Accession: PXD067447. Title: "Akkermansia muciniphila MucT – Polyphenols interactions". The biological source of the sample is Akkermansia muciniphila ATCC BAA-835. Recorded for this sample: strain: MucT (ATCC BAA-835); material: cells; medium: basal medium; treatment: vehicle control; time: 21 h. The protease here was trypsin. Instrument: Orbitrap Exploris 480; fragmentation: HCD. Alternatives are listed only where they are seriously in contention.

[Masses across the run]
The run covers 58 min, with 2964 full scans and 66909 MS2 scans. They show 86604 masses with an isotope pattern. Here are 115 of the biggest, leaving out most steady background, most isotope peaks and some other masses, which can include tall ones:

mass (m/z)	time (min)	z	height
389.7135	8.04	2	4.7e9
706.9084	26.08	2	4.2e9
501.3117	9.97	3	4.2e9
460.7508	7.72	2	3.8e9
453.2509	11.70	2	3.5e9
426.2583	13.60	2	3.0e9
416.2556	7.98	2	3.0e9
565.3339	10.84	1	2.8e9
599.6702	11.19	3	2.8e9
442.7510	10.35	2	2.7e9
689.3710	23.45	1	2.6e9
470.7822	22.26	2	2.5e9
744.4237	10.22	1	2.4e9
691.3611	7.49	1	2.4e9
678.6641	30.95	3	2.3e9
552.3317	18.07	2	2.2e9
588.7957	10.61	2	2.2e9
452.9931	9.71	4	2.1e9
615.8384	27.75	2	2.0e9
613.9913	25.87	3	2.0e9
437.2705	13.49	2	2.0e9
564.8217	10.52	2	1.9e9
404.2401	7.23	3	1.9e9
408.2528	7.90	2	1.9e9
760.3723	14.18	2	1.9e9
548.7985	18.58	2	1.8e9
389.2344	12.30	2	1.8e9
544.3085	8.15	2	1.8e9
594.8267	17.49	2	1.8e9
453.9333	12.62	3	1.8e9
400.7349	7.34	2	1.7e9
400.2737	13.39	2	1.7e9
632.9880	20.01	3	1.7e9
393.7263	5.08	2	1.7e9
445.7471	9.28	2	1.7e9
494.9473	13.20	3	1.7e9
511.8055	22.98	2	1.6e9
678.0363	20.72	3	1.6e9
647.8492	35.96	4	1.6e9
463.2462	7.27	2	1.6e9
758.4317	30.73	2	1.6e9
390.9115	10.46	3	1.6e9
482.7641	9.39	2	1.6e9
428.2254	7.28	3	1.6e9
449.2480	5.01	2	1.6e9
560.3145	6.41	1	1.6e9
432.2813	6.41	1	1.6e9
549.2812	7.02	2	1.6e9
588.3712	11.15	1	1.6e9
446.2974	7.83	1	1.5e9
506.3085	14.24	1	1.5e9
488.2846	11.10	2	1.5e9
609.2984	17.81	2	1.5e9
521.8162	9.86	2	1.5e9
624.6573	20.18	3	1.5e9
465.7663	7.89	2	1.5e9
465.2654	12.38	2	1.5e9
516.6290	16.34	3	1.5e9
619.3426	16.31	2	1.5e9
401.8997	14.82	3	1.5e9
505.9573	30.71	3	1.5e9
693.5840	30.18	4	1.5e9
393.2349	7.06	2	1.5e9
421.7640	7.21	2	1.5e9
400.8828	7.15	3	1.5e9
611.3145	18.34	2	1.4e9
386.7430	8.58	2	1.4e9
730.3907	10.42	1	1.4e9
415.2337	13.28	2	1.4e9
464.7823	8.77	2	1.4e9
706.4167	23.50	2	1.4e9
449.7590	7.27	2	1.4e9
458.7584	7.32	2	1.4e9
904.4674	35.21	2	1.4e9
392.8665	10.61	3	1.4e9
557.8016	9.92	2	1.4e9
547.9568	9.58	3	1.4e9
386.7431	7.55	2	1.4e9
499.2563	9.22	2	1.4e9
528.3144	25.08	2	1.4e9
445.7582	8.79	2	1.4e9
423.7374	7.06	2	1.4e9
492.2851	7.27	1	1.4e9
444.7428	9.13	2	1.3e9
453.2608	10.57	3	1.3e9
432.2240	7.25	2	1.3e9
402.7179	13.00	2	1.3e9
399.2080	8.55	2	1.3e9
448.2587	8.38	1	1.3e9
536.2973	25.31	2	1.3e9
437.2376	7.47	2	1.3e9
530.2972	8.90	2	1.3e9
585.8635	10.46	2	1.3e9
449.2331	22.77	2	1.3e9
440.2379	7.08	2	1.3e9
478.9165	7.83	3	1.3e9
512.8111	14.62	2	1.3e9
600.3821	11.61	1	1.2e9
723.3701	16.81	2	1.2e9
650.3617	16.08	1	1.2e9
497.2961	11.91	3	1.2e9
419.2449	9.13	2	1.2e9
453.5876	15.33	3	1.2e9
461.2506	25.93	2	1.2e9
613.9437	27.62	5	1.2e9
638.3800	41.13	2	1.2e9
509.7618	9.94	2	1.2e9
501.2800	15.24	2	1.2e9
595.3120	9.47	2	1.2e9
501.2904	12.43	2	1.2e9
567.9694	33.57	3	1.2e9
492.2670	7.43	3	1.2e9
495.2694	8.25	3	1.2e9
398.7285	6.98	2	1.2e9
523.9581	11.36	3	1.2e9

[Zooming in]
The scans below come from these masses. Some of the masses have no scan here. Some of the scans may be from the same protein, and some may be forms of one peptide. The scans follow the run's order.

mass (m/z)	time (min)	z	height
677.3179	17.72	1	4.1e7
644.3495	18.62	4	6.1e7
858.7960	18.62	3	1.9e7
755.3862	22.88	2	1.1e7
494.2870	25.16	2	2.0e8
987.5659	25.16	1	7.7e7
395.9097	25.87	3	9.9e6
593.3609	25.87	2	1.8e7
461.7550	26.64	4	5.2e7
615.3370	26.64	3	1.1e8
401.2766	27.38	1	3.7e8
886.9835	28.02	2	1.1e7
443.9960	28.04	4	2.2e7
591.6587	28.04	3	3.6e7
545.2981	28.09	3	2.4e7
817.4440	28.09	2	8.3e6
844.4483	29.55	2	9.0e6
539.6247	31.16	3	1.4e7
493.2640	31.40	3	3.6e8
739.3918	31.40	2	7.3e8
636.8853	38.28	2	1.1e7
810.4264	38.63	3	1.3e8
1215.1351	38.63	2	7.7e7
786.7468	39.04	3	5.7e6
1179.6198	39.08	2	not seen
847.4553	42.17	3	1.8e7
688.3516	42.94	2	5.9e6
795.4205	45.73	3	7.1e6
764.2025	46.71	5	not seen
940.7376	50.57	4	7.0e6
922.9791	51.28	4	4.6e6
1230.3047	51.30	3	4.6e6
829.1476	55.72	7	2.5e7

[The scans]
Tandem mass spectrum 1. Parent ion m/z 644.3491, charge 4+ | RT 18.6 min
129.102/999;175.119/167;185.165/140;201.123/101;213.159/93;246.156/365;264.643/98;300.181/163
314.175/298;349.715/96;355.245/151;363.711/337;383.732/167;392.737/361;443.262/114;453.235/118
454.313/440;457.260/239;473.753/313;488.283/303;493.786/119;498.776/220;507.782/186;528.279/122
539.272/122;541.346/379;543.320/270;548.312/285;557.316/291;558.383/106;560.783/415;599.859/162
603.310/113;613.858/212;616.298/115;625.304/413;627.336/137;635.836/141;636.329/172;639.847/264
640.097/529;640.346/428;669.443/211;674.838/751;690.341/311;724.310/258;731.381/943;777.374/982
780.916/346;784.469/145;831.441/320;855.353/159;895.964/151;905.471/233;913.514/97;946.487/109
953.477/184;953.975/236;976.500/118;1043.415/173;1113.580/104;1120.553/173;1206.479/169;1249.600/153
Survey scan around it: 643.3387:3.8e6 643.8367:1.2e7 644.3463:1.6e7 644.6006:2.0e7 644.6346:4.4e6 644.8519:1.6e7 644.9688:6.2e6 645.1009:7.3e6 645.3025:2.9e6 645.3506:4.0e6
Putative peptide: RVVVSKDETVIVEGSAKSSDIEAR (0.99)
From: Chaperonin GroEL (groEL, B2UKV8)
Peaks accounted for: [(777.374, "y7"), (731.381, "y14++"), (674.838, "y13++"), (640.097, "precursor-NH3++++"), (454.313, "b4"), (640.346, "precursor-NH3++++ isotope"), (560.783, "y11++"), (625.304, "y12++"), (541.346, "b5"), (246.156, "y2"), (392.737, "b7++"), (780.916, "y15++"), (831.441, "y16++"), (690.341, "y6"), (488.283, "y4"), (557.316, "b10++"), (548.312, "b10-H2O++"), (639.847, "precursor-H2O++++"), (457.260, "b8++"), (953.975, "y18++ isotope"), (905.471, "y8"), (498.776, "b9-H2O++"), (613.858, "b11++"), (669.443, "b6"), (507.782, "b9++"), (953.477, "y18++"), (1120.553, "y11"), (383.732, "b7-H2O++"), (175.119, "y1"), (1249.600, "y12"), (355.245, "b3"), (895.964, "y17++"), (784.469, "b7"), (185.165, "VI-CO internal"), (453.235, "y8++"), (976.500, "y9"), (616.298, "y12-H2O++"), (603.310, "y5"), (201.123, "TV internal"), (913.514, "b8"), (213.159, "VI internal")]
Probable co-eluting peptide: HRPHVVYGMMGCMAQSK [z=3] - b4 528.279, y7 724.310, y8 855.353, y10 1043.415, y11 1206.479

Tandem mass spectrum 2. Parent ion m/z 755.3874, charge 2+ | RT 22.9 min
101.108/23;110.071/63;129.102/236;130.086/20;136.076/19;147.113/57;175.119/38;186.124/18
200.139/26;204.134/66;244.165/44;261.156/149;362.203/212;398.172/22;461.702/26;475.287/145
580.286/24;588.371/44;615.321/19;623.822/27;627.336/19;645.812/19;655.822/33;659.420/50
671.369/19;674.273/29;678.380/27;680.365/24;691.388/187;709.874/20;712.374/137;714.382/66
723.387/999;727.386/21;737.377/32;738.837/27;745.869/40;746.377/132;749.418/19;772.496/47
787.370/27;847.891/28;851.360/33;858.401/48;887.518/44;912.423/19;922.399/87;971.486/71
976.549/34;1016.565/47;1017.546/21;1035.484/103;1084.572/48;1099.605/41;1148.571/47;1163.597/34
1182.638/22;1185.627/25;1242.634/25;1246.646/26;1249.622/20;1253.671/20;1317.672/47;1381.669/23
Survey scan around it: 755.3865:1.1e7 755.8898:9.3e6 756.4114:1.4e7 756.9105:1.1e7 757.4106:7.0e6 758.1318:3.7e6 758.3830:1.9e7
Putative peptide: KAM[Oxidation]M[Oxidation]EDIAILTGGK (0.99)
From: Chaperonin GroEL (groEL, B2UKV8)
Peaks accounted for: [(723.387, "precursor-CH4SO++"), (129.102, "y1-H2O"), (362.203, "y4"), (261.156, "y3"), (475.287, "y5"), (746.377, "precursor-H2O++"), (1035.484, "b9"), (922.399, "b8"), (971.486, "b9-CH4SO"), (204.134, "y2"), (147.113, "y1"), (1084.572, "b10-CH4SO"), (858.401, "b8-CH4SO"), (772.496, "y8"), (1148.571, "b10"), (1016.565, "y10"), (1317.672, "y13-CH4SO"), (887.518, "y9"), (588.371, "y6"), (1099.605, "y11-CH4SO"), (1163.597, "y11"), (851.360, "b7"), (655.822, "y12++"), (623.822, "y12-CH4SO++"), (787.370, "b7-CH4SO"), (461.702, "b8++"), (200.139, "b2"), (1242.634, "b12-CH4SO"), (101.108, "a1"), (1381.669, "y13"), (1249.622, "b11"), (130.086, "y1-NH3"), (186.124, "y2-H2O")]

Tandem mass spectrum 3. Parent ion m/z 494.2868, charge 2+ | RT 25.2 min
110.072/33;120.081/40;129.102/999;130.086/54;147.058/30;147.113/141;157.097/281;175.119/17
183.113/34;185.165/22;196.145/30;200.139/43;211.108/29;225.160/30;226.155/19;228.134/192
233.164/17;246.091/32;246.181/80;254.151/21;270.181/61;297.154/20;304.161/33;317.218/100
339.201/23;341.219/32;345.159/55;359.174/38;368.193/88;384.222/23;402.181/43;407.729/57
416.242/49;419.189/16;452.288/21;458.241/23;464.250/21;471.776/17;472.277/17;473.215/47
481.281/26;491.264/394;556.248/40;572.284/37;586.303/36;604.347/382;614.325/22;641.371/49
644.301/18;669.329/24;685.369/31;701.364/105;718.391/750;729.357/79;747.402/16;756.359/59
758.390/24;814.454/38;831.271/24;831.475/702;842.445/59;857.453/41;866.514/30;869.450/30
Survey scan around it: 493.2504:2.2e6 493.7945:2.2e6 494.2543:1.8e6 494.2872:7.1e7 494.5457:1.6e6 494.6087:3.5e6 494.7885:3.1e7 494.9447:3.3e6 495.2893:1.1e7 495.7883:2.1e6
Putative peptide: GVLNIC[Propionamide]AVK (0.90)
From: Chaperonin GroEL (groEL, B2UKV8)
Peaks accounted for: [(129.102, "a2"), (718.391, "y6"), (831.475, "y7"), (491.264, "y4"), (604.347, "y5"), (157.097, "b2"), (228.134, "LN internal"), (147.113, "y1"), (701.364, "y6-NH3"), (317.218, "y3"), (246.181, "y2"), (270.181, "b3"), (407.729, "y7-NH3++"), (345.159, "C[Propionamide]AV internal"), (130.086, "y1-NH3"), (416.242, "y7++"), (473.215, "NIC[Propionamide]A internal"), (402.181, "NIC[Propionamide] internal"), (200.139, "LN-CO internal"), (359.174, "IC[Propionamide]A internal"), (814.454, "y7-NH3"), (246.091, "C[Propionamide]A internal"), (341.219, "LNI internal"), (458.241, "IC[Propionamide]AV internal"), (384.222, "b4")]

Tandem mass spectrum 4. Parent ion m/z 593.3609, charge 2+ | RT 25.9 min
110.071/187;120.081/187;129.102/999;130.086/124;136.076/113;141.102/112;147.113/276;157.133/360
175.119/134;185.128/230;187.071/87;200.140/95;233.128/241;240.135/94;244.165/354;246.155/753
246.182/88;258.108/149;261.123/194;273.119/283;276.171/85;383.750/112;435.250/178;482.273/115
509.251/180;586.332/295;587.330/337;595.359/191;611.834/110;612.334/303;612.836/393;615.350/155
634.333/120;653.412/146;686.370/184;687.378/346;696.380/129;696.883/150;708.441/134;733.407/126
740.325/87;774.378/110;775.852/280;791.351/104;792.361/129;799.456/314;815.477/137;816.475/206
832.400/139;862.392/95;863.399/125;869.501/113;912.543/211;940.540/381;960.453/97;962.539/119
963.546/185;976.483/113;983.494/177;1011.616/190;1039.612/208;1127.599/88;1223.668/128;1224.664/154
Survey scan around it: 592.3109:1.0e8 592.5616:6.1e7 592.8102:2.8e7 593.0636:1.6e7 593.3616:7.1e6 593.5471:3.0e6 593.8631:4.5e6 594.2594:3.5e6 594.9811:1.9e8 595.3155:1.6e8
Putative peptide: LRGVLNICAVK (0.90)
From: Chaperonin GroEL (groEL, B2UKV8)
Peaks accounted for: [(129.102, "y1-H2O"), (940.540, "b9"), (147.113, "y1"), (912.543, "a9"), (1039.612, "b10"), (1011.616, "a10"), (435.250, "b8++"), (653.412, "b6"), (130.086, "y1-NH3"), (869.501, "b8"), (383.750, "b7++"), (246.182, "y2")]
Probable co-eluting peptide: IAGEVKDFDPAPYFKTPKDAR [z=4] - y1 175.119, b2 185.128, y2 246.155, y5 586.332, y6 687.378, y7 815.477, y8 962.539

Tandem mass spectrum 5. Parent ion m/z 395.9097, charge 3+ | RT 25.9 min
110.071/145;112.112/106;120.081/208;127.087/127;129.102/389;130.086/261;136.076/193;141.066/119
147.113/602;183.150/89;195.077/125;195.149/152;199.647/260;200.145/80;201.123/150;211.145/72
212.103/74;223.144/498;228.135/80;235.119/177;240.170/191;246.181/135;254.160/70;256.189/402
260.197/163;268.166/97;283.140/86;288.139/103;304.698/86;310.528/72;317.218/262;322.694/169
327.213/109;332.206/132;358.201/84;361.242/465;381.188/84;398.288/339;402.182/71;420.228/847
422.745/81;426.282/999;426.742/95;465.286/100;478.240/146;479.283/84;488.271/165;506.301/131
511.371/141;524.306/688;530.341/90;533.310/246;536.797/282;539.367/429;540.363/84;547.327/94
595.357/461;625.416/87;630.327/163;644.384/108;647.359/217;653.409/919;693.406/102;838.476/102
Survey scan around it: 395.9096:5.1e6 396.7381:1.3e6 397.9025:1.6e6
The same neutral mass as scan 4, at another charge and at about the same time. The peaks in common include scan 4's b6, y1 and y2.
Putative peptide: LRGVLNICAVK (0.99)
From: Chaperonin GroEL (groEL, B2UKV8)
Peaks accounted for: [(426.282, "b4"), (653.409, "b6"), (420.228, "y4"), (147.113, "y1"), (539.367, "b5"), (129.102, "y1-H2O"), (398.288, "a4"), (317.218, "y3"), (130.086, "y1-NH3"), (533.310, "y5"), (647.359, "y6"), (630.327, "y6-NH3"), (511.371, "a5"), (246.181, "y2"), (127.087, "b2-NH3++"), (327.213, "b3"), (288.139, "ICA internal"), (426.742, "b8-NH3++"), (625.416, "a6"), (402.182, "NICA internal")]

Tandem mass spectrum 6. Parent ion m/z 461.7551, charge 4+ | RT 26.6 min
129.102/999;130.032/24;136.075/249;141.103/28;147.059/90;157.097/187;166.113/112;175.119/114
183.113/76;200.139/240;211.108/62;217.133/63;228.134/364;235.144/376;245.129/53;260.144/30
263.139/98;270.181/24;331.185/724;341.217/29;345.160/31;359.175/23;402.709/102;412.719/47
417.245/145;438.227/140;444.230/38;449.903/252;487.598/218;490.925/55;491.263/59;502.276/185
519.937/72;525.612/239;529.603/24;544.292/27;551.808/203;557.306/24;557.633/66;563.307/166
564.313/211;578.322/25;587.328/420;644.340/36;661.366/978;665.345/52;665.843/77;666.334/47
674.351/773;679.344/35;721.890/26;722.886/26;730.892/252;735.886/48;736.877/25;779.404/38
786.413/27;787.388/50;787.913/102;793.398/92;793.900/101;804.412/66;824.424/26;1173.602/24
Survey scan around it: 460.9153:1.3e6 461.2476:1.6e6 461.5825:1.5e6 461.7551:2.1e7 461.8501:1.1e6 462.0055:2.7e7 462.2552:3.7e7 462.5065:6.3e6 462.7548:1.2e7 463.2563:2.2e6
Putative peptide: GVLNIC[Propionamide]AVKAPGFGDRR (0.90)
From: Chaperonin GroEL (groEL, B2UKV8)
Peaks accounted for: [(129.102, "a2"), (674.351, "y12++"), (587.328, "y11++"), (228.134, "LN internal"), (449.903, "y12+++"), (730.892, "y13++"), (200.139, "KA internal"), (525.612, "y14+++"), (487.598, "y13+++"), (551.808, "y10++"), (157.097, "b2"), (502.276, "y9++"), (563.307, "y15+++"), (438.227, "y8++"), (175.119, "y1"), (166.113, "y2++"), (787.913, "y14++"), (402.709, "y7++"), (665.843, "y12-NH3++"), (804.412, "y7"), (665.345, "y12-H2O++"), (787.388, "y7-NH3"), (779.404, "y14-NH3++"), (345.160, "C[Propionamide]AV internal"), (341.217, "LNI internal"), (721.890, "y13-H2O++"), (578.322, "y11-H2O++"), (270.181, "b3"), (359.175, "IC[Propionamide]A internal")]

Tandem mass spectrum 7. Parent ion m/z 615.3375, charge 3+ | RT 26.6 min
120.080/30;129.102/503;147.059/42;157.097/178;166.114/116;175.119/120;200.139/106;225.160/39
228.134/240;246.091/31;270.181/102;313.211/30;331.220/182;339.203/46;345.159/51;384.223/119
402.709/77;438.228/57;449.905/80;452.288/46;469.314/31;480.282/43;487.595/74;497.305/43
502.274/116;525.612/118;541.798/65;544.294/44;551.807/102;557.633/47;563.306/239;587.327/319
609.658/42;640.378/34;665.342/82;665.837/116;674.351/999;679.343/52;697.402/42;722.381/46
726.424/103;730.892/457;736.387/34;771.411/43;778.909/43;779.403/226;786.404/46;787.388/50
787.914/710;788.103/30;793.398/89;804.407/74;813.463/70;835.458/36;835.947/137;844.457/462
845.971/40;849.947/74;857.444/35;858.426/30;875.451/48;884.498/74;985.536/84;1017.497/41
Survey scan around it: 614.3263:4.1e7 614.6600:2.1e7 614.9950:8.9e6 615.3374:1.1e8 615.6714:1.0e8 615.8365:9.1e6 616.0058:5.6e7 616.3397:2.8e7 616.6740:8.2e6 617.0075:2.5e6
The same neutral mass as scan 6, at another charge and at about the same time. Recurring here: that scan's y9++, y10++, y11++, y12++, y13++, y14++, y14+++ and y15+++.
Putative peptide: GVLNIC[Propionamide]AVKAPGFGDRR (0.90)
From: Chaperonin GroEL (groEL, B2UKV8)
Peaks accounted for: [(674.351, "y12++"), (787.914, "y14++"), (129.102, "a2"), (844.457, "y15++"), (730.892, "y13++"), (587.327, "y11++"), (228.134, "LN internal"), (563.306, "y15+++"), (779.403, "y14-NH3++"), (331.220, "y2"), (157.097, "b2"), (835.947, "y15-NH3++"), (175.119, "y1"), (384.223, "b4"), (525.612, "y14+++"), (665.837, "y12-NH3++"), (502.274, "y9++"), (166.114, "y2++"), (200.139, "KA internal"), (270.181, "b3"), (551.807, "y10++"), (985.536, "y9-H2O"), (665.342, "y12-H2O++"), (402.709, "y7++"), (804.407, "y7"), (438.228, "y8++"), (345.159, "C[Propionamide]AV internal"), (787.388, "y7-NH3"), (875.451, "y8"), (786.404, "y7-H2O"), (722.381, "y13-NH3++"), (778.909, "y14-H2O++"), (480.282, "b5-NH3"), (497.305, "b5"), (609.658, "precursor-NH3+++"), (857.444, "y8-H2O"), (469.314, "a5"), (246.091, "C[Propionamide]A internal"), (858.426, "y8-NH3"), (120.080, "immonium F"), (313.211, "y2-H2O")]

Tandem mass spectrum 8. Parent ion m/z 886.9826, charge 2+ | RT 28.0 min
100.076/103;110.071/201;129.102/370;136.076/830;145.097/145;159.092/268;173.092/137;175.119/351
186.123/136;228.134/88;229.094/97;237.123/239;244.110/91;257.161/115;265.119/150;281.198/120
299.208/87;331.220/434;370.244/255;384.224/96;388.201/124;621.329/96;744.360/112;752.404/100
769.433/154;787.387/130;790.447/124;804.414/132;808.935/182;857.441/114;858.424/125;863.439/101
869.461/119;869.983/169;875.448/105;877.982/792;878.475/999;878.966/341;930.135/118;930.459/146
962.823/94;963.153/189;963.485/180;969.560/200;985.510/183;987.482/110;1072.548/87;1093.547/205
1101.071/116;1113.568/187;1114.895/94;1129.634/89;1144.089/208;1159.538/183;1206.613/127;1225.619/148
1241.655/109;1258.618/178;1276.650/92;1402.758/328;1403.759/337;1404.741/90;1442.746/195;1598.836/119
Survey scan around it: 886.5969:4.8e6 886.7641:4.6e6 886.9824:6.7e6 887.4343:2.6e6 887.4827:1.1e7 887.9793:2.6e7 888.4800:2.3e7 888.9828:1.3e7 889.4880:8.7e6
Relative to scan 7, this peptide measures about 71.04 Da lighter. Recurring here: scan 7's b4, y1, y2, y7 and y8. Shifted by that mass, divided by the ion's charge: scan 7's y14++ to 752.404, y15++ to 808.935.
Putative peptide: GVLNICAVKAPGFGDRR (0.99)
From: Chaperonin GroEL (groEL, B2UKV8)
Peaks accounted for: [(878.475, "precursor-NH3++"), (877.982, "precursor-H2O++"), (331.220, "y2"), (129.102, "a2"), (175.119, "y1"), (969.560, "b10"), (1442.746, "b15"), (808.935, "y15++"), (804.414, "y7"), (787.387, "y7-NH3"), (858.424, "y8-NH3"), (1598.836, "b16"), (857.441, "y8-H2O"), (875.448, "y8"), (752.404, "y14++"), (384.224, "b4"), (1276.650, "y12")]
Probable co-eluting peptide: GKIAPVISDTPVNVSFK [z=2] - b2 186.123, b3 299.208, b4 370.244, y7 790.447, y10 1093.547, y13 1402.758

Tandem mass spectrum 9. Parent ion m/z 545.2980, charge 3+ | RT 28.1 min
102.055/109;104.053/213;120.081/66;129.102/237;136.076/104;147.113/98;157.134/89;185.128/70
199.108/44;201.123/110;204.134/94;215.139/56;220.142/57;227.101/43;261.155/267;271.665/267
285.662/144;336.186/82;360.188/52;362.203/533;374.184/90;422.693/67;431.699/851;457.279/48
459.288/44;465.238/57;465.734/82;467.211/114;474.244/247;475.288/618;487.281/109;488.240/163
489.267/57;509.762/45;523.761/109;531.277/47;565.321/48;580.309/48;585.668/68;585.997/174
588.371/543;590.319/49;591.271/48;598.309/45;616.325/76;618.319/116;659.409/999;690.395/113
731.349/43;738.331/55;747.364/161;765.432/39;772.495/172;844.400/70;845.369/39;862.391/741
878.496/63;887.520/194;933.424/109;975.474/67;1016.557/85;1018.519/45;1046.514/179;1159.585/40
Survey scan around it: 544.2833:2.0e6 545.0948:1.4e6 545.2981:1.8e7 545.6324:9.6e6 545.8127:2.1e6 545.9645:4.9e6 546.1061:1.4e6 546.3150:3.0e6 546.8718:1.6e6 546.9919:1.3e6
Relative to scan 2, the neutral mass is about 124.11 Da heavier. Shared peaks include scan 2's y2, y3, y4, y5, y6, y8, y9 and y10. Shifted by that mass, divided by the ion's charge: scan 2's b7 to 975.474 (b8 here), b8 to 1046.514 (b9 here), b8++ to 523.761 (b9++ here).
Putative peptide: RKAMMEDIAILTGGK (0.99)
From: Chaperonin GroEL (groEL, B2UKV8)
Peaks accounted for: [(659.409, "y7"), (431.699, "b7++"), (862.391, "b7"), (475.288, "y5"), (588.371, "y6"), (362.203, "y4"), (261.155, "y3"), (129.102, "y1-H2O"), (104.053, "immonium M"), (887.520, "y9"), (1046.514, "b9"), (772.495, "y8"), (488.240, "b8++"), (747.364, "b6"), (618.319, "b5"), (102.055, "immonium E"), (487.281, "b4"), (523.761, "b9++"), (147.113, "y1"), (204.134, "y2"), (374.184, "b6++"), (157.134, "IA-CO internal"), (1016.557, "y10"), (185.128, "IA internal"), (975.474, "b8"), (422.693, "b7-H2O++"), (215.139, "LT internal"), (457.279, "y5-H2O"), (1018.519, "a9"), (459.288, "a4"), (845.369, "b7-NH3")]

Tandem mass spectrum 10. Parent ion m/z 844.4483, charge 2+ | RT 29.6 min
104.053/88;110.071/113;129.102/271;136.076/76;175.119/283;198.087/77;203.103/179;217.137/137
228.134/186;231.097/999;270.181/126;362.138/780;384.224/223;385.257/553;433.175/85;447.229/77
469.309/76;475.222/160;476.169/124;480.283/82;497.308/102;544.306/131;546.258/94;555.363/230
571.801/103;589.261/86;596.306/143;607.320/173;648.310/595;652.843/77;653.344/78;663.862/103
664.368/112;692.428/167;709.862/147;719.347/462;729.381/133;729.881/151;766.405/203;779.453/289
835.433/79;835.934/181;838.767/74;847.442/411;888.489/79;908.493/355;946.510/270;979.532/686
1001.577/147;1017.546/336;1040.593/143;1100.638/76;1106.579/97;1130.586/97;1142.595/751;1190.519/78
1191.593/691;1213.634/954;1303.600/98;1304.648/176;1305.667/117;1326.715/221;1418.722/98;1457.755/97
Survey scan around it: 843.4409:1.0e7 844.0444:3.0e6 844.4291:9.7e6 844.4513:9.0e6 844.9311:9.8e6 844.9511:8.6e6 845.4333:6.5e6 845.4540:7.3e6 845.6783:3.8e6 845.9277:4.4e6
Compared with scan 7, the neutral mass is about 156.11 Da lighter. Recurring here: that scan's b3, b4, b5 and y1. Shifted by that mass, divided by the ion's charge: that scan's y7 to 648.310 (y6 here), y8 to 719.347 (y7 here), y12++ to 596.306 (y11++ here), y13++ to 652.843 (y12++ here), y14++ to 709.862 (y13++ here).
Putative peptide: GVLNIC[Propionamide]AVKAPGFGDR (0.90)
From: Chaperonin GroEL (groEL, B2UKV8)
Peaks accounted for: [(1191.593, "y11"), (648.310, "y6"), (719.347, "y7"), (847.442, "y8"), (1017.546, "y10"), (175.119, "y1"), (129.102, "a2"), (946.510, "y9"), (384.224, "b4"), (766.405, "y14++"), (835.934, "precursor-NH3++"), (709.862, "y13++"), (596.306, "y11++"), (1040.593, "b10"), (270.181, "b3"), (497.308, "b5"), (1418.722, "y13"), (480.283, "b5-NH3"), (653.344, "b6-H2O"), (652.843, "y12++")]

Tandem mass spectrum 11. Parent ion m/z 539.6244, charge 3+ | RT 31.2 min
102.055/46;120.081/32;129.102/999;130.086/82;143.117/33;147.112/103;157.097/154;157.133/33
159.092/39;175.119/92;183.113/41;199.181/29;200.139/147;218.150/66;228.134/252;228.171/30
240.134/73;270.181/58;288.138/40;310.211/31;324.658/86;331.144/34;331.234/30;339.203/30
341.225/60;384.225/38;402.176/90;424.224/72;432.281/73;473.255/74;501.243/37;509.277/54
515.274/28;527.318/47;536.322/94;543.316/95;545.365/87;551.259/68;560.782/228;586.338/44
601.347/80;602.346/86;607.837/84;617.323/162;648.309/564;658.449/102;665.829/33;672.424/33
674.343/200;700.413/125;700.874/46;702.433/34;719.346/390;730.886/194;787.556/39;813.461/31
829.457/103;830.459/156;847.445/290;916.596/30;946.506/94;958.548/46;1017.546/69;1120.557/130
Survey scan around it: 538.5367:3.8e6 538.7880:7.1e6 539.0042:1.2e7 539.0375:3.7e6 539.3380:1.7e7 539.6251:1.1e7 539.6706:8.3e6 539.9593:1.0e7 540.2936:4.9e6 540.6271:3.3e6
Compared with scan 10, the neutral mass is about 71.03 Da lighter. The peaks in common include that scan's b3, b4, y1, y6, y7, y8, y9 and y10. Moved by the same mass, divided by the ion's charge: that scan's y11 to 1120.557, y11++ to 560.782, y12++ to 617.323, y13++ to 674.343, y14++ to 730.886.
Putative peptide: GVLNICAVKAPGFGDR (0.99)
From: Chaperonin GroEL (groEL, B2UKV8)
Peaks accounted for: [(129.102, "a2"), (648.309, "y6"), (719.346, "y7"), (847.445, "y8"), (228.134, "LN internal"), (560.782, "y11++"), (674.343, "y13++"), (730.886, "y14++"), (617.323, "y12++"), (157.097, "b2"), (200.139, "KA internal"), (1120.557, "y11"), (946.506, "y9"), (175.119, "y1"), (324.658, "y6++"), (424.224, "y8++"), (1017.546, "y10"), (551.259, "y5"), (270.181, "b3"), (509.277, "y10++"), (288.138, "ICA internal"), (384.225, "b4"), (331.144, "NIC internal"), (665.829, "y13-NH3++"), (120.081, "immonium F"), (228.171, "VK internal")]
Probable co-eluting peptide: ALRPYVEKLITLAK [z=3] - y1 147.112, y2 218.150, y3 331.234, y4 432.281, y5 545.365, b5 601.347, y6 658.449, b6 700.413, b7 829.457

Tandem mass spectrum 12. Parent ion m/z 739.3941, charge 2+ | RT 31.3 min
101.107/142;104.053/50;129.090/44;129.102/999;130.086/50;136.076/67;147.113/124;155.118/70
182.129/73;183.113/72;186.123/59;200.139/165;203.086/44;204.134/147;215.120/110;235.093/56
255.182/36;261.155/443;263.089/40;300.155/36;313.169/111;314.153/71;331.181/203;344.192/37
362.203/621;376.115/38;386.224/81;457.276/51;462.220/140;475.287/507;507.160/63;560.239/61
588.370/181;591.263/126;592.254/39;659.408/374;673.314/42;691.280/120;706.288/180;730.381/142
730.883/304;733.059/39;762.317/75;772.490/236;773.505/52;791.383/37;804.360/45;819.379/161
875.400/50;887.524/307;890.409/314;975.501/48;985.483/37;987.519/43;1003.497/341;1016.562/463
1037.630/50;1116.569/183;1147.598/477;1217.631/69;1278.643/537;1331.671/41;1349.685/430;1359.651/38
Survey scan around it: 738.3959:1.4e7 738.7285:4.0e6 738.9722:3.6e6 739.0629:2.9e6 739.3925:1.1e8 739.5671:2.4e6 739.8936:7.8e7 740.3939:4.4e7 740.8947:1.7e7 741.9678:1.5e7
Against scan 2, the neutral mass is about 31.99 Da lighter. Shared peaks include that scan's y2, y3, y4, y5, y6, y8, y9 and y10. Moved by the same mass: scan 2's b7 to 819.379, b8 to 890.409, b9 to 1003.497, b10 to 1116.569, b11 to 1217.631.
Putative peptide: KAMMEDIAILTGGK (0.99)
From: Chaperonin GroEL (groEL, B2UKV8)
Peaks accounted for: [(129.102, "y1-H2O"), (362.203, "y4"), (1278.643, "y12"), (475.287, "y5"), (1147.598, "y11"), (1016.562, "y10"), (261.155, "y3"), (1349.685, "y13"), (659.408, "y7"), (1003.497, "b9"), (890.409, "b8"), (887.524, "y9"), (730.883, "precursor-NH3++"), (772.490, "y8"), (331.181, "b3"), (1116.569, "b10"), (588.370, "y6"), (706.288, "b6"), (200.139, "b2"), (819.379, "b7"), (204.134, "y2"), (730.381, "precursor-H2O++"), (101.107, "a1"), (462.220, "b4"), (591.263, "b5"), (147.113, "y1"), (313.169, "b3-H2O"), (182.129, "b2-H2O"), (183.113, "b2-NH3"), (314.153, "b3-NH3"), (1217.631, "b11"), (507.160, "MMED internal"), (186.123, "y2-H2O"), (235.093, "MM-CO internal"), (457.276, "y5-H2O"), (104.053, "immonium M"), (130.086, "y1-NH3"), (975.501, "a9"), (203.086, "AM internal"), (1331.671, "b13"), (263.089, "MM internal"), (376.115, "MED internal"), (344.192, "y4-H2O"), (791.383, "a7"), (985.483, "b9-H2O"), (300.155, "DIA internal")]

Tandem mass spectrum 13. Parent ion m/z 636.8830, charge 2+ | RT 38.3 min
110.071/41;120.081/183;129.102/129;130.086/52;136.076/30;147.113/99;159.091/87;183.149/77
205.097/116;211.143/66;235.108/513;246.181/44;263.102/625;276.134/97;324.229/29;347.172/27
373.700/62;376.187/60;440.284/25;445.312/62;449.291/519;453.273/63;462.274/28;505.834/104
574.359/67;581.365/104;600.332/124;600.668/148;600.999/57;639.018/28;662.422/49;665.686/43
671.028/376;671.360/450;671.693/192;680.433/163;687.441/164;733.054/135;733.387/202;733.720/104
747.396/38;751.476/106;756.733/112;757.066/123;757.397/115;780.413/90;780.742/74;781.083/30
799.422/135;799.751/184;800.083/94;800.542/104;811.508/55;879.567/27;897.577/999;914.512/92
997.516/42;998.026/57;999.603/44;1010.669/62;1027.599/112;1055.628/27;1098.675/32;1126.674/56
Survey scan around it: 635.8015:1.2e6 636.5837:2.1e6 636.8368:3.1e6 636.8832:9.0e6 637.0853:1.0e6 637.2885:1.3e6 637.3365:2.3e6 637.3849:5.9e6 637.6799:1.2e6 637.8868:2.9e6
Putative peptide: DFLPLLEKVAK (0.98)
From: Chaperonin GroEL (groEL, B2UKV8)
Peaks accounted for: [(897.577, "y8"), (263.102, "b2"), (449.291, "y8++"), (235.108, "a2"), (120.081, "immonium F"), (687.441, "y6"), (680.433, "PLLEKV internal"), (129.102, "y1-H2O"), (581.365, "PLLEK internal"), (505.834, "y9++"), (147.113, "y1"), (183.149, "LP-CO internal"), (574.359, "y5"), (211.143, "LP internal"), (453.273, "PLLE internal"), (445.312, "y4"), (1010.669, "y9"), (376.187, "b3"), (130.086, "y1-NH3"), (324.229, "LPL internal"), (879.567, "y8-H2O"), (440.284, "y8-H2O++")]

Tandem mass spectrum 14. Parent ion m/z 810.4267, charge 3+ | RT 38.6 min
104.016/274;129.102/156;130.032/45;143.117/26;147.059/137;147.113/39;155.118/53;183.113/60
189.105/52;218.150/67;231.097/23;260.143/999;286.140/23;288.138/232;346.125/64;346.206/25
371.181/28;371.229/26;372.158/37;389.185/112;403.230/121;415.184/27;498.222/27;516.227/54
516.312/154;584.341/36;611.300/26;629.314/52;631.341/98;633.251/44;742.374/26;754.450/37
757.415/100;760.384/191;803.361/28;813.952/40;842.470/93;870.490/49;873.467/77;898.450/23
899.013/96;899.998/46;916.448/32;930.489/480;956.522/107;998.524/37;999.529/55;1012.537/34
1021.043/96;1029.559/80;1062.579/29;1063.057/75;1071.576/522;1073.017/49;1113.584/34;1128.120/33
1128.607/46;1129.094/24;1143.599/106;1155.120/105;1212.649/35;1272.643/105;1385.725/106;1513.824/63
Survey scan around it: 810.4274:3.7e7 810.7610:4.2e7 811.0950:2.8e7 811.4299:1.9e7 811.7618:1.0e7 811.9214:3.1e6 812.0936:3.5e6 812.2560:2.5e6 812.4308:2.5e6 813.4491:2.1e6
Putative peptide: C[Propionamide]ITEDLGIKLENVGIEDLGQAK (0.90)
From: Chaperonin GroEL (groEL, B2UKV8)
Peaks accounted for: [(260.143, "a2"), (1071.576, "y20++"), (930.489, "y9"), (288.138, "b2"), (760.384, "y7"), (129.102, "y1-H2O"), (516.312, "y5"), (147.059, "a1"), (403.230, "y4"), (389.185, "b3"), (956.522, "y18++"), (1143.599, "y11"), (1385.725, "y13"), (1272.643, "y12"), (757.415, "y14++"), (631.341, "y6"), (1021.043, "y19++"), (899.013, "y17++"), (842.470, "y16++"), (1029.559, "y10"), (873.467, "y8"), (1063.057, "y20-NH3++"), (218.150, "y2"), (346.125, "TED internal"), (1513.824, "y14"), (633.251, "b5"), (813.952, "y15++"), (147.113, "y1"), (1012.537, "y10-NH3"), (1128.120, "y21++"), (916.448, "b8"), (803.361, "b7"), (415.184, "EDLG internal"), (742.374, "y7-H2O"), (371.229, "KLE internal"), (346.206, "y3"), (286.140, "DLG internal"), (231.097, "TE internal")]

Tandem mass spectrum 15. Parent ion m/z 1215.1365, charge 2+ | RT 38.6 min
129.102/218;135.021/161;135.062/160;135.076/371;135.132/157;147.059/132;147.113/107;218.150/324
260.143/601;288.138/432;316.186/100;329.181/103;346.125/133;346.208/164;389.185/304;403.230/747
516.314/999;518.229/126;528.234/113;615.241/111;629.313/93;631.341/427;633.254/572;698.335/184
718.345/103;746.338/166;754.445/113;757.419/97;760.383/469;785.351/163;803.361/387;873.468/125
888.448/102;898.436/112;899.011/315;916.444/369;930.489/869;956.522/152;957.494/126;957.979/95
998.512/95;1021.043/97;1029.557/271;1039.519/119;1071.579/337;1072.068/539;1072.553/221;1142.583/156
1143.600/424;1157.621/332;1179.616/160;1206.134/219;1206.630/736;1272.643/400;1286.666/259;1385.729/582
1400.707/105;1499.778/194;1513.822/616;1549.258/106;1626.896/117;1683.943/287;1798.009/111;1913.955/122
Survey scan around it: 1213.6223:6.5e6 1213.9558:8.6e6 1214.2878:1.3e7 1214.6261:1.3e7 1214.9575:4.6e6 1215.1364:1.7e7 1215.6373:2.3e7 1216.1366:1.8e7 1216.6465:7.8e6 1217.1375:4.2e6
The same neutral mass as scan 14, in a different charge state and at about the same time. The peaks in common include scan 14's y11, y12, y13, y14, y14++, y17++, y18++ and y19++.
Putative peptide: C[Propionamide]ITEDLGIKLENVGIEDLGQAK (0.75)
From: Chaperonin GroEL (groEL, B2UKV8), if the peptide is right
Peaks accounted for: [(516.314, "y5"), (930.489, "y9"), (403.230, "y4"), (1206.630, "precursor-NH3++"), (1513.822, "y14"), (260.143, "a2"), (1385.729, "y13"), (633.254, "b5"), (760.383, "y7"), (288.138, "b2"), (631.341, "y6"), (1143.600, "y11"), (1272.643, "y12"), (803.361, "b7"), (916.444, "b8"), (1157.621, "b10"), (218.150, "y2"), (899.011, "y17++"), (389.185, "b3"), (1029.557, "y10"), (1286.666, "b11"), (1206.134, "precursor-H2O++"), (129.102, "y1-H2O"), (1499.778, "b13"), (746.338, "b6"), (346.208, "y3"), (785.351, "b7-H2O"), (956.522, "y18++"), (346.125, "TED internal"), (147.059, "a1"), (518.229, "b4"), (873.468, "y8"), (1913.955, "b17"), (1626.896, "y15"), (898.436, "b8-H2O"), (615.241, "b5-H2O"), (147.113, "y1"), (1400.707, "b12"), (718.345, "a6"), (329.181, "y3-NH3"), (888.448, "a8"), (1021.043, "y19++"), (757.419, "y14++")]

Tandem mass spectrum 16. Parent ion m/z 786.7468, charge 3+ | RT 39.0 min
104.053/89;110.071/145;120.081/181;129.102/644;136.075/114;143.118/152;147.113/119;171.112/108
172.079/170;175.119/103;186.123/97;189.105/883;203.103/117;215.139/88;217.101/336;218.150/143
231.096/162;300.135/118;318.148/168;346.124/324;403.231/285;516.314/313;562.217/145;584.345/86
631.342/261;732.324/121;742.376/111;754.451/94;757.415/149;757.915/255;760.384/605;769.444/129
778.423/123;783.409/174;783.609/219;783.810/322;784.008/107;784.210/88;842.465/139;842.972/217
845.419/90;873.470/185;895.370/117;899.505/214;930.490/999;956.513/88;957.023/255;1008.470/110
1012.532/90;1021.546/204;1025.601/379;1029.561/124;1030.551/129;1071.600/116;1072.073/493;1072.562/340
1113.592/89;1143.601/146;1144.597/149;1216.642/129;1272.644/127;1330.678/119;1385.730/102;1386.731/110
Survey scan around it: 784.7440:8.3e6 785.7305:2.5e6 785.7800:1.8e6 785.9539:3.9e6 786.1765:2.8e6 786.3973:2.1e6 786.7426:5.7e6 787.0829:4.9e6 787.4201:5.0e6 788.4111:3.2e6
Against scan 14, this peptide measures about 71.04 Da lighter. Shared peaks include that scan's y8, y9, y10, y11, y12, y13, y14++ and y16++. Shifted by that mass: that scan's b2 to 217.101, b3 to 318.148, b5 to 562.217, b7 to 732.324.
Putative peptide: CITEDLGIKLENVGIEDLGQAK (0.99)
From: Chaperonin GroEL (groEL, B2UKV8)
Peaks accounted for: [(930.490, "y9"), (189.105, "a2"), (129.102, "y1-H2O"), (760.384, "y7"), (217.101, "b2"), (346.124, "TED internal"), (516.314, "y5"), (403.231, "y4"), (631.342, "y6"), (757.915, "y14++ isotope"), (842.972, "y16++ isotope"), (873.470, "y8"), (318.148, "b3"), (231.096, "TE internal"), (143.118, "LG-CO internal"), (1144.597, "y11 isotope"), (757.415, "y14++"), (1143.601, "y11"), (562.217, "b5"), (218.150, "y2"), (842.465, "y16++"), (1272.644, "y12"), (1029.561, "y10"), (732.324, "b7"), (147.113, "y1"), (300.135, "b3-H2O"), (203.103, "TE-CO internal"), (742.376, "y7-H2O"), (1386.731, "y13 isotope"), (171.112, "LG internal"), (1385.730, "y13"), (1012.532, "y10-NH3"), (215.139, "IT internal")]

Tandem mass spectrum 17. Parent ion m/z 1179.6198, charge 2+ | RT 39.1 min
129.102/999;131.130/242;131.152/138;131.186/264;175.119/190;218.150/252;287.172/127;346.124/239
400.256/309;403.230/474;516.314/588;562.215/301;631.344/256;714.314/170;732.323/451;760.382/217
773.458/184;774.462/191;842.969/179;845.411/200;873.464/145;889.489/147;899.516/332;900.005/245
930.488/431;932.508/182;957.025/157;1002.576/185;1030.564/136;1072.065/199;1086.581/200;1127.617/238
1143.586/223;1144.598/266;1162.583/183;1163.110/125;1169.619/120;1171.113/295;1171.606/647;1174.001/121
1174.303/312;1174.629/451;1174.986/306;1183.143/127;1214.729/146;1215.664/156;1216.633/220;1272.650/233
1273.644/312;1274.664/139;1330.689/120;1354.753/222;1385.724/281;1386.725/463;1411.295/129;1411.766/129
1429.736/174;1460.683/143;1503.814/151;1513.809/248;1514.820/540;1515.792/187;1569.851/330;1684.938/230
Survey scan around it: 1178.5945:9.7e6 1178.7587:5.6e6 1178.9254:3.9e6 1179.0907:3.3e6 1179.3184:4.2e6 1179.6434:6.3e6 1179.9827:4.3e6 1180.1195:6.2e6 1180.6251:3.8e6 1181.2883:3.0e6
The same neutral mass as scan 16, at another charge and at about the same time. The peaks in common include scan 16's y5, y6, y7, y8, y9, y11, y12 and y13.
Putative peptide: CITEDLGIKLENVGIEDLGQAK (0.99)
From: Chaperonin GroEL (groEL, B2UKV8)
Peaks accounted for: [(129.102, "y1-H2O"), (1171.606, "precursor-NH3++ isotope"), (516.314, "y5"), (403.230, "y4"), (1386.725, "y13 isotope"), (732.323, "b7"), (930.488, "y9"), (1273.644, "y12 isotope"), (562.215, "b5"), (1171.113, "precursor-NH3++"), (1385.724, "y13"), (1144.598, "y11 isotope"), (631.344, "y6"), (218.150, "y2"), (1513.809, "y14"), (346.124, "TED internal"), (1272.650, "y12"), (1143.586, "y11"), (760.382, "y7"), (1086.581, "b10"), (845.411, "b8"), (714.314, "b7-H2O"), (873.464, "y8")]

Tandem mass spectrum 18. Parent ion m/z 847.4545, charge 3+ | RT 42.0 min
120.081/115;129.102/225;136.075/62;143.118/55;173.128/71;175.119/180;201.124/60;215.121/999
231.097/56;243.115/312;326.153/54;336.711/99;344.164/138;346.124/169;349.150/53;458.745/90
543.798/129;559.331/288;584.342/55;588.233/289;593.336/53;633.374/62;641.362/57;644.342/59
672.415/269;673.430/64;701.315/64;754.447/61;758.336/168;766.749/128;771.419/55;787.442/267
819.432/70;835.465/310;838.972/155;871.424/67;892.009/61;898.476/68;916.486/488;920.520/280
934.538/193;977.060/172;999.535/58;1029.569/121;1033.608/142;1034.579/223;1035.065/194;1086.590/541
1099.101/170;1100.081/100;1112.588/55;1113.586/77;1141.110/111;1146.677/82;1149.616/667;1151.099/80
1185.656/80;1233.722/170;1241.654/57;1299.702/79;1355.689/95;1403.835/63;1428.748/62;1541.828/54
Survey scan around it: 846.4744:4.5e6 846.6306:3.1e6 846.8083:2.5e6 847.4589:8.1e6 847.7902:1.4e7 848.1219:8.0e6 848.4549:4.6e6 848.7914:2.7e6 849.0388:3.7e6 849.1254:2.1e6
Putative peptide: [Delta:H(2)C(2)]-CITEDLGIKLENVGIEDLGQAKR (0.90)
From: Chaperonin GroEL (groEL, B2UKV8)
Peaks accounted for: [(215.121, "a2"), (1149.616, "y21++"), (1086.590, "y10"), (916.486, "y8"), (243.115, "b2"), (835.465, "y15++"), (588.233, "b5"), (559.331, "y5"), (920.520, "y17++"), (672.415, "y6"), (787.442, "y7"), (1034.579, "y19++"), (175.119, "y1"), (977.060, "y18++"), (1099.101, "y20++"), (346.124, "TED internal"), (758.336, "b7"), (344.164, "b3"), (543.798, "y10++"), (766.749, "y21+++"), (1029.569, "y9"), (1141.110, "y21-NH3++"), (336.711, "y6++"), (1355.689, "b12"), (458.745, "y8++"), (1185.656, "y11"), (1299.702, "y12"), (898.476, "y8-H2O"), (871.424, "b8"), (701.315, "b6"), (1428.748, "y13"), (892.009, "y16++"), (1241.654, "b11"), (231.097, "TE internal"), (771.419, "y14++"), (1541.828, "y14"), (326.153, "b3-H2O"), (593.336, "y11++")]

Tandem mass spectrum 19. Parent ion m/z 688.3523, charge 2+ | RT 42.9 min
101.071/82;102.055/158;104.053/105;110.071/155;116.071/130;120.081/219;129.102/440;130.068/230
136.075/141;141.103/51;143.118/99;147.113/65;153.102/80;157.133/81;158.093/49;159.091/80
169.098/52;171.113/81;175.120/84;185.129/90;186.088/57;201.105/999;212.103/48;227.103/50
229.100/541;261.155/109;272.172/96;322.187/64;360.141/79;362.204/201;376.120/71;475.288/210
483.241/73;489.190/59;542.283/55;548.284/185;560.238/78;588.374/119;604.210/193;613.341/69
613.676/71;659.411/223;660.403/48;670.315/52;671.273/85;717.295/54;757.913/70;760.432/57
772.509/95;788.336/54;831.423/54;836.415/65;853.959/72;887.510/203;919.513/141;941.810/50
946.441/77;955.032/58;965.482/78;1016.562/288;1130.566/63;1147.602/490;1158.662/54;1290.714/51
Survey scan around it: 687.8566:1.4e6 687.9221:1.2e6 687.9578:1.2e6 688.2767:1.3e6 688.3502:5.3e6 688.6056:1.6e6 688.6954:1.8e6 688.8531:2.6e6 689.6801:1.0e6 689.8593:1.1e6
Against scan 12, the neutral mass is about 102.08 Da lighter. The peaks in common include scan 12's y3, y4, y5, y6, y7, y9, y10 and y11. Moved by the same mass: scan 12's b3 to 229.100 (b2 here), b4 to 360.141 (b3 here), b5 to 489.190 (b4 here), b6 to 604.210 (b5 here), b7 to 717.295 (b6 here).
Putative peptide: [Delta:H(2)C(2)]-AMMEDIAILTGGK (0.80)
From: Chaperonin GroEL (groEL, B2UKV8), if the peptide is right
Peaks accounted for: [(201.105, "a2"), (229.100, "b2"), (1147.602, "y11"), (129.102, "y1-H2O"), (1016.562, "y10"), (659.411, "y7"), (475.288, "y5"), (887.510, "y9"), (362.204, "y4"), (604.210, "b5"), (102.055, "immonium E"), (588.374, "y6"), (261.155, "y3"), (104.053, "immonium M"), (185.129, "IA internal"), (157.133, "IA-CO internal"), (360.141, "b3"), (376.120, "MED internal"), (147.113, "y1"), (1130.566, "y11-NH3"), (489.190, "b4"), (717.295, "b6"), (788.336, "b7")]

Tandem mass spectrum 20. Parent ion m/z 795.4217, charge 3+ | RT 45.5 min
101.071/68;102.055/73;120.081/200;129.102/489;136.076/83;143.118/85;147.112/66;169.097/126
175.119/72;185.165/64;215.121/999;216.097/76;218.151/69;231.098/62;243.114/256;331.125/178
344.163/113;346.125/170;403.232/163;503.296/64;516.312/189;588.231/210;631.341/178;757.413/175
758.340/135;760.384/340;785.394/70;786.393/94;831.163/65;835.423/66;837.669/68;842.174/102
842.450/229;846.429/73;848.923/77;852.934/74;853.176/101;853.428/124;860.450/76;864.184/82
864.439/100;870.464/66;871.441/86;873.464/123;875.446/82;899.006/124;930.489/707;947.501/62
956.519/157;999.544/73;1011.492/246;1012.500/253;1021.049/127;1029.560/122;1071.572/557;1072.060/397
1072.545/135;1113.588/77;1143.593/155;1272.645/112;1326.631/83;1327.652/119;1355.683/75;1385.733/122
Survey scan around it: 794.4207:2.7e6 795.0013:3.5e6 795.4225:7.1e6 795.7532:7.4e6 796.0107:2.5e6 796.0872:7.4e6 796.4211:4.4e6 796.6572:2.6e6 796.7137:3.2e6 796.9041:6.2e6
Relative to scan 17, the neutral mass is about 26.02 Da heavier. Shared peaks include scan 17's y5, y6, y7, y8, y9, y11, y12 and y13. Shifted by that mass: that scan's b5 to 588.231, b7 to 758.340.
Putative peptide: [Delta:H(2)C(2)]-CITEDLGIKLENVGIEDLGQAK (0.85)
From: Chaperonin GroEL (groEL, B2UKV8)
Peaks accounted for: [(215.121, "a2"), (930.489, "y9"), (1071.572, "y20++"), (129.102, "y1-H2O"), (760.384, "y7"), (243.114, "b2"), (1011.492, "b19-NH3++"), (588.231, "b5"), (516.312, "y5"), (631.341, "y6"), (757.413, "y14++"), (346.125, "TED internal"), (403.232, "y4"), (956.519, "y18++"), (1143.593, "y11"), (758.340, "b7"), (1021.049, "y19++"), (853.428, "b8-H2O"), (899.006, "y17++"), (873.464, "y8"), (1029.560, "y10"), (1385.733, "y13"), (344.163, "b3"), (1272.645, "y12"), (1355.683, "b12"), (102.055, "immonium E"), (218.151, "y2"), (101.071, "immonium Q"), (147.112, "y1"), (231.098, "TE internal"), (947.501, "y18-H2O++")]

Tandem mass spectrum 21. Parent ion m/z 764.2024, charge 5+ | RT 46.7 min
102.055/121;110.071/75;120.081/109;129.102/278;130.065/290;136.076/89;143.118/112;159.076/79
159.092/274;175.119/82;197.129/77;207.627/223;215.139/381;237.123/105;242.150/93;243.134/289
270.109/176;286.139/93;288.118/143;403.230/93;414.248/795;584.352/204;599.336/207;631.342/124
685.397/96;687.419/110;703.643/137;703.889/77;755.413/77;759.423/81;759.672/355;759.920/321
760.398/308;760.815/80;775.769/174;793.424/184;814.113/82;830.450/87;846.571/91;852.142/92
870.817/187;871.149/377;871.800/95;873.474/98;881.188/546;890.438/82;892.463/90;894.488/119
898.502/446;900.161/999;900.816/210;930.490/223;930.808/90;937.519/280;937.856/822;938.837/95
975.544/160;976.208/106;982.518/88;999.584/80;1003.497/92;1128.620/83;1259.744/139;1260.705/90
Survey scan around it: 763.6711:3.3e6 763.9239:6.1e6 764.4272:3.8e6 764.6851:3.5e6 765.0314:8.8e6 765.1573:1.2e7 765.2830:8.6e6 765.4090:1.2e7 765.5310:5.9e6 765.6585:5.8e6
Compared with scan 17, the neutral mass is about 1458.75 Da heavier. The peaks in common include that scan's y4, y6, y8 and y9.
Putative peptide: KAMMEDIAILTGGKCITEDLGIKLENVGIEDLGQAK (0.60)
From: Chaperonin GroEL (groEL, B2UKV8), if the peptide is right
Peaks accounted for: [(129.102, "y1-H2O"), (930.490, "y9"), (631.342, "y6"), (102.055, "immonium E"), (873.474, "y8"), (938.837, "y27+++"), (403.230, "y4"), (1003.497, "b9")]

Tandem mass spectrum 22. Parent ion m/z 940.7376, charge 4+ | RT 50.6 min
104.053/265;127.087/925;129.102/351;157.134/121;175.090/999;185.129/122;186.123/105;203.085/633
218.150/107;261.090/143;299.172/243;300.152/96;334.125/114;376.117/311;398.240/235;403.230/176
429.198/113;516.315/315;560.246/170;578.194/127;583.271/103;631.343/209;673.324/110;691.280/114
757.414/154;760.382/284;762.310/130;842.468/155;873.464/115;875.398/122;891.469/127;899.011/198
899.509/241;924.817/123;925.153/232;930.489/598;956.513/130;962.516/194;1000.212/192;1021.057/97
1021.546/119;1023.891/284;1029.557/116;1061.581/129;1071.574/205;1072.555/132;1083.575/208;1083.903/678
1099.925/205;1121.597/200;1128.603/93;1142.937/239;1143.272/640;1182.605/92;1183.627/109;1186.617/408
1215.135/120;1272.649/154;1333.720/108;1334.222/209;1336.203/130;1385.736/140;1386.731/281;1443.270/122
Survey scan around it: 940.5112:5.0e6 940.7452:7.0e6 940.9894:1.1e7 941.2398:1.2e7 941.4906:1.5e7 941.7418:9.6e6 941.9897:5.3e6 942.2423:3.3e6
Compared with scan 14, the neutral mass is about 1330.66 Da heavier. Shared peaks include that scan's y12, y13, y14++, y16++, y17++, y18++, y19++ and y20++.
Putative peptide: AMMEDIAILTGGKC[Propionamide]ITEDLGIKLENVGIEDLGQAK (0.70)
From: Chaperonin GroEL (groEL, B2UKV8), if the peptide is right
Peaks accounted for: [(175.090, "a2"), (1143.272, "y32+++ isotope"), (203.085, "b2"), (930.489, "y9"), (1186.617, "y33+++"), (129.102, "y1-H2O"), (516.315, "y5"), (376.117, "MED internal"), (760.382, "y7"), (1023.891, "y29+++"), (1386.731, "y26++"), (104.053, "immonium M"), (299.172, "LGQ internal"), (899.509, "y17++ isotope"), (1142.937, "y32+++"), (925.153, "y26+++ isotope"), (631.343, "y6"), (1099.925, "y31+++"), (1071.574, "y20++"), (899.011, "y17++"), (962.516, "y27+++"), (1000.212, "y28+++"), (403.230, "y4"), (842.468, "y16++"), (1272.649, "y12"), (757.414, "y14++"), (261.090, "ME internal"), (1385.736, "y13"), (762.310, "b7"), (1336.203, "y25++"), (956.513, "y18++"), (1061.581, "y30+++"), (578.194, "b5"), (924.817, "y26+++"), (185.129, "IA internal"), (1443.270, "y27++"), (875.398, "b8"), (157.134, "IA-CO internal"), (1215.135, "y22++"), (1029.557, "y10"), (873.464, "y8"), (334.125, "b3"), (691.280, "b6"), (429.198, "EDIA internal"), (218.150, "y2"), (186.123, "GK internal"), (1021.057, "y19++")]

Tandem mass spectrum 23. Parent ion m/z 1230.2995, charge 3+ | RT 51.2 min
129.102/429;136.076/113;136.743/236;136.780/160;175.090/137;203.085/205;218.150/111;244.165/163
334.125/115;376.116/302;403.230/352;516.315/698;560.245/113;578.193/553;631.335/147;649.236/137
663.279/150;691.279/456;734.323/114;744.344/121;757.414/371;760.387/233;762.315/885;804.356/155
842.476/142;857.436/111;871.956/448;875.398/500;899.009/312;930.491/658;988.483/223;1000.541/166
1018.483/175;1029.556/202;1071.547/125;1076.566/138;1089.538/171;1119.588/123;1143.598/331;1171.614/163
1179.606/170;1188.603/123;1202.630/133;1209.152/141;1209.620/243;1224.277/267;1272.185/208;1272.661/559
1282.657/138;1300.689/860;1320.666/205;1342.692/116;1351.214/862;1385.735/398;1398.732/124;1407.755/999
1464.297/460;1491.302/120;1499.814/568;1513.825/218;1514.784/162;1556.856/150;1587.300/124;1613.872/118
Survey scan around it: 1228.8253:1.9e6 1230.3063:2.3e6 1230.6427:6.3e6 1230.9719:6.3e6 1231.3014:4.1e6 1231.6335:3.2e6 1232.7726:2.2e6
Compared with scan 17, the neutral mass is about 1330.65 Da heavier. Shared peaks include scan 17's y5, y6, y7, y9, y11, y12, y13 and y14.
Putative peptide: AMMEDIAILTGGKCITEDLGIKLENVGIEDLGQAK (0.99)
From: Chaperonin GroEL (groEL, B2UKV8)
Peaks accounted for: [(1407.755, "y27++"), (762.315, "b7"), (1351.214, "y26++"), (1300.689, "y25++"), (516.315, "y5"), (930.491, "y9"), (1499.814, "y29++"), (1272.661, "y12"), (578.193, "b5"), (875.398, "b8"), (1464.297, "y28++"), (691.279, "b6"), (129.102, "y1-H2O"), (1385.735, "y13"), (757.414, "y14++"), (403.230, "y4"), (1143.598, "y11"), (899.009, "y17++"), (376.116, "MED internal"), (1224.277, "precursor-H2O+++"), (760.387, "y7"), (988.483, "b9"), (1513.825, "y14"), (1272.185, "y24++"), (203.085, "b2"), (1029.556, "y10"), (1089.538, "b10"), (1179.606, "y22++"), (631.335, "y6"), (842.476, "y16++"), (175.090, "a2"), (1587.300, "b30++"), (1398.732, "y27-H2O++"), (1119.588, "y21-NH3++"), (1491.302, "y29-NH3++"), (1613.872, "y31++"), (1342.692, "y26-NH3++"), (334.125, "b3"), (734.323, "a7"), (218.150, "y2")]

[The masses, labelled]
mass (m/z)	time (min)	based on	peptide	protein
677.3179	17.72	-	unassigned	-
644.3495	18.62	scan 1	RVVVSKDETVIVEGSAKSSDIEAR	groEL
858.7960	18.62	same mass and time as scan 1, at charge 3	RVVVSKDETVIVEGSAKSSDIEAR	groEL
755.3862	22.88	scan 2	KAM[Oxidation]M[Oxidation]EDIAILTGGK	groEL
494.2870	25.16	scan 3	GVLNIC[Propionamide]AVK	groEL
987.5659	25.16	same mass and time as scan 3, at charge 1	GVLNIC[Propionamide]AVK	groEL
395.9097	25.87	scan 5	LRGVLNICAVK	groEL
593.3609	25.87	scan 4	LRGVLNICAVK	groEL
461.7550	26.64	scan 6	GVLNIC[Propionamide]AVKAPGFGDRR	groEL
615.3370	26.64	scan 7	GVLNIC[Propionamide]AVKAPGFGDRR	groEL
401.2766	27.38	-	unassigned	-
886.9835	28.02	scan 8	GVLNICAVKAPGFGDRR	groEL
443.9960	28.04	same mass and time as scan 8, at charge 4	GVLNICAVKAPGFGDRR	groEL
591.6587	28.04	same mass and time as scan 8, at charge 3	GVLNICAVKAPGFGDRR	groEL
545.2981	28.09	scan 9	RKAMMEDIAILTGGK	groEL
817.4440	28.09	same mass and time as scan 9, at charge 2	RKAMMEDIAILTGGK	groEL
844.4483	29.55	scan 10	GVLNIC[Propionamide]AVKAPGFGDR	groEL
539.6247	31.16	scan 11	GVLNICAVKAPGFGDR	groEL
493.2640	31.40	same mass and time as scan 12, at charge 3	KAMMEDIAILTGGK	groEL
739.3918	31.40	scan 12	KAMMEDIAILTGGK	groEL
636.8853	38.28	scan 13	DFLPLLEKVAK	groEL
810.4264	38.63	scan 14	C[Propionamide]ITEDLGIKLENVGIEDLGQAK	groEL
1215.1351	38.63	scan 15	C[Propionamide]ITEDLGIKLENVGIEDLGQAK (uncertain)	groEL, if the peptide is right
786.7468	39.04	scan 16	CITEDLGIKLENVGIEDLGQAK	groEL
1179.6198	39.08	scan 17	CITEDLGIKLENVGIEDLGQAK	groEL
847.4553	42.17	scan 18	[Delta:H(2)C(2)]-CITEDLGIKLENVGIEDLGQAKR	groEL
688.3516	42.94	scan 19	[Delta:H(2)C(2)]-AMMEDIAILTGGK (uncertain)	groEL, if the peptide is right
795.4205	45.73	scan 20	[Delta:H(2)C(2)]-CITEDLGIKLENVGIEDLGQAK	groEL
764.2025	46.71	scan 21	KAMMEDIAILTGGKCITEDLGIKLENVGIEDLGQAK (uncertain)	groEL, if the peptide is right
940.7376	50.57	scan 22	AMMEDIAILTGGKC[Propionamide]ITEDLGIKLENVGIEDLGQAK (uncertain)	groEL, if the peptide is right
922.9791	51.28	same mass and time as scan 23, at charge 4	AMMEDIAILTGGKCITEDLGIKLENVGIEDLGQAK	groEL
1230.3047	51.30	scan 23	AMMEDIAILTGGKCITEDLGIKLENVGIEDLGQAK	groEL
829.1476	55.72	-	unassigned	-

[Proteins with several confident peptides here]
- Scans 1, 2, 3, 4, 5, 6, 7, 8, 9, 10, 11, 12, 13, 14, 16, 17, 18, 20 and 23: 11 peptides of Chaperonin GroEL (groEL, B2UKV8). These scans cover residues 231-241 and 266-344 of its 550 residues. Scans 15, 19, 21 and 22 may belong here too.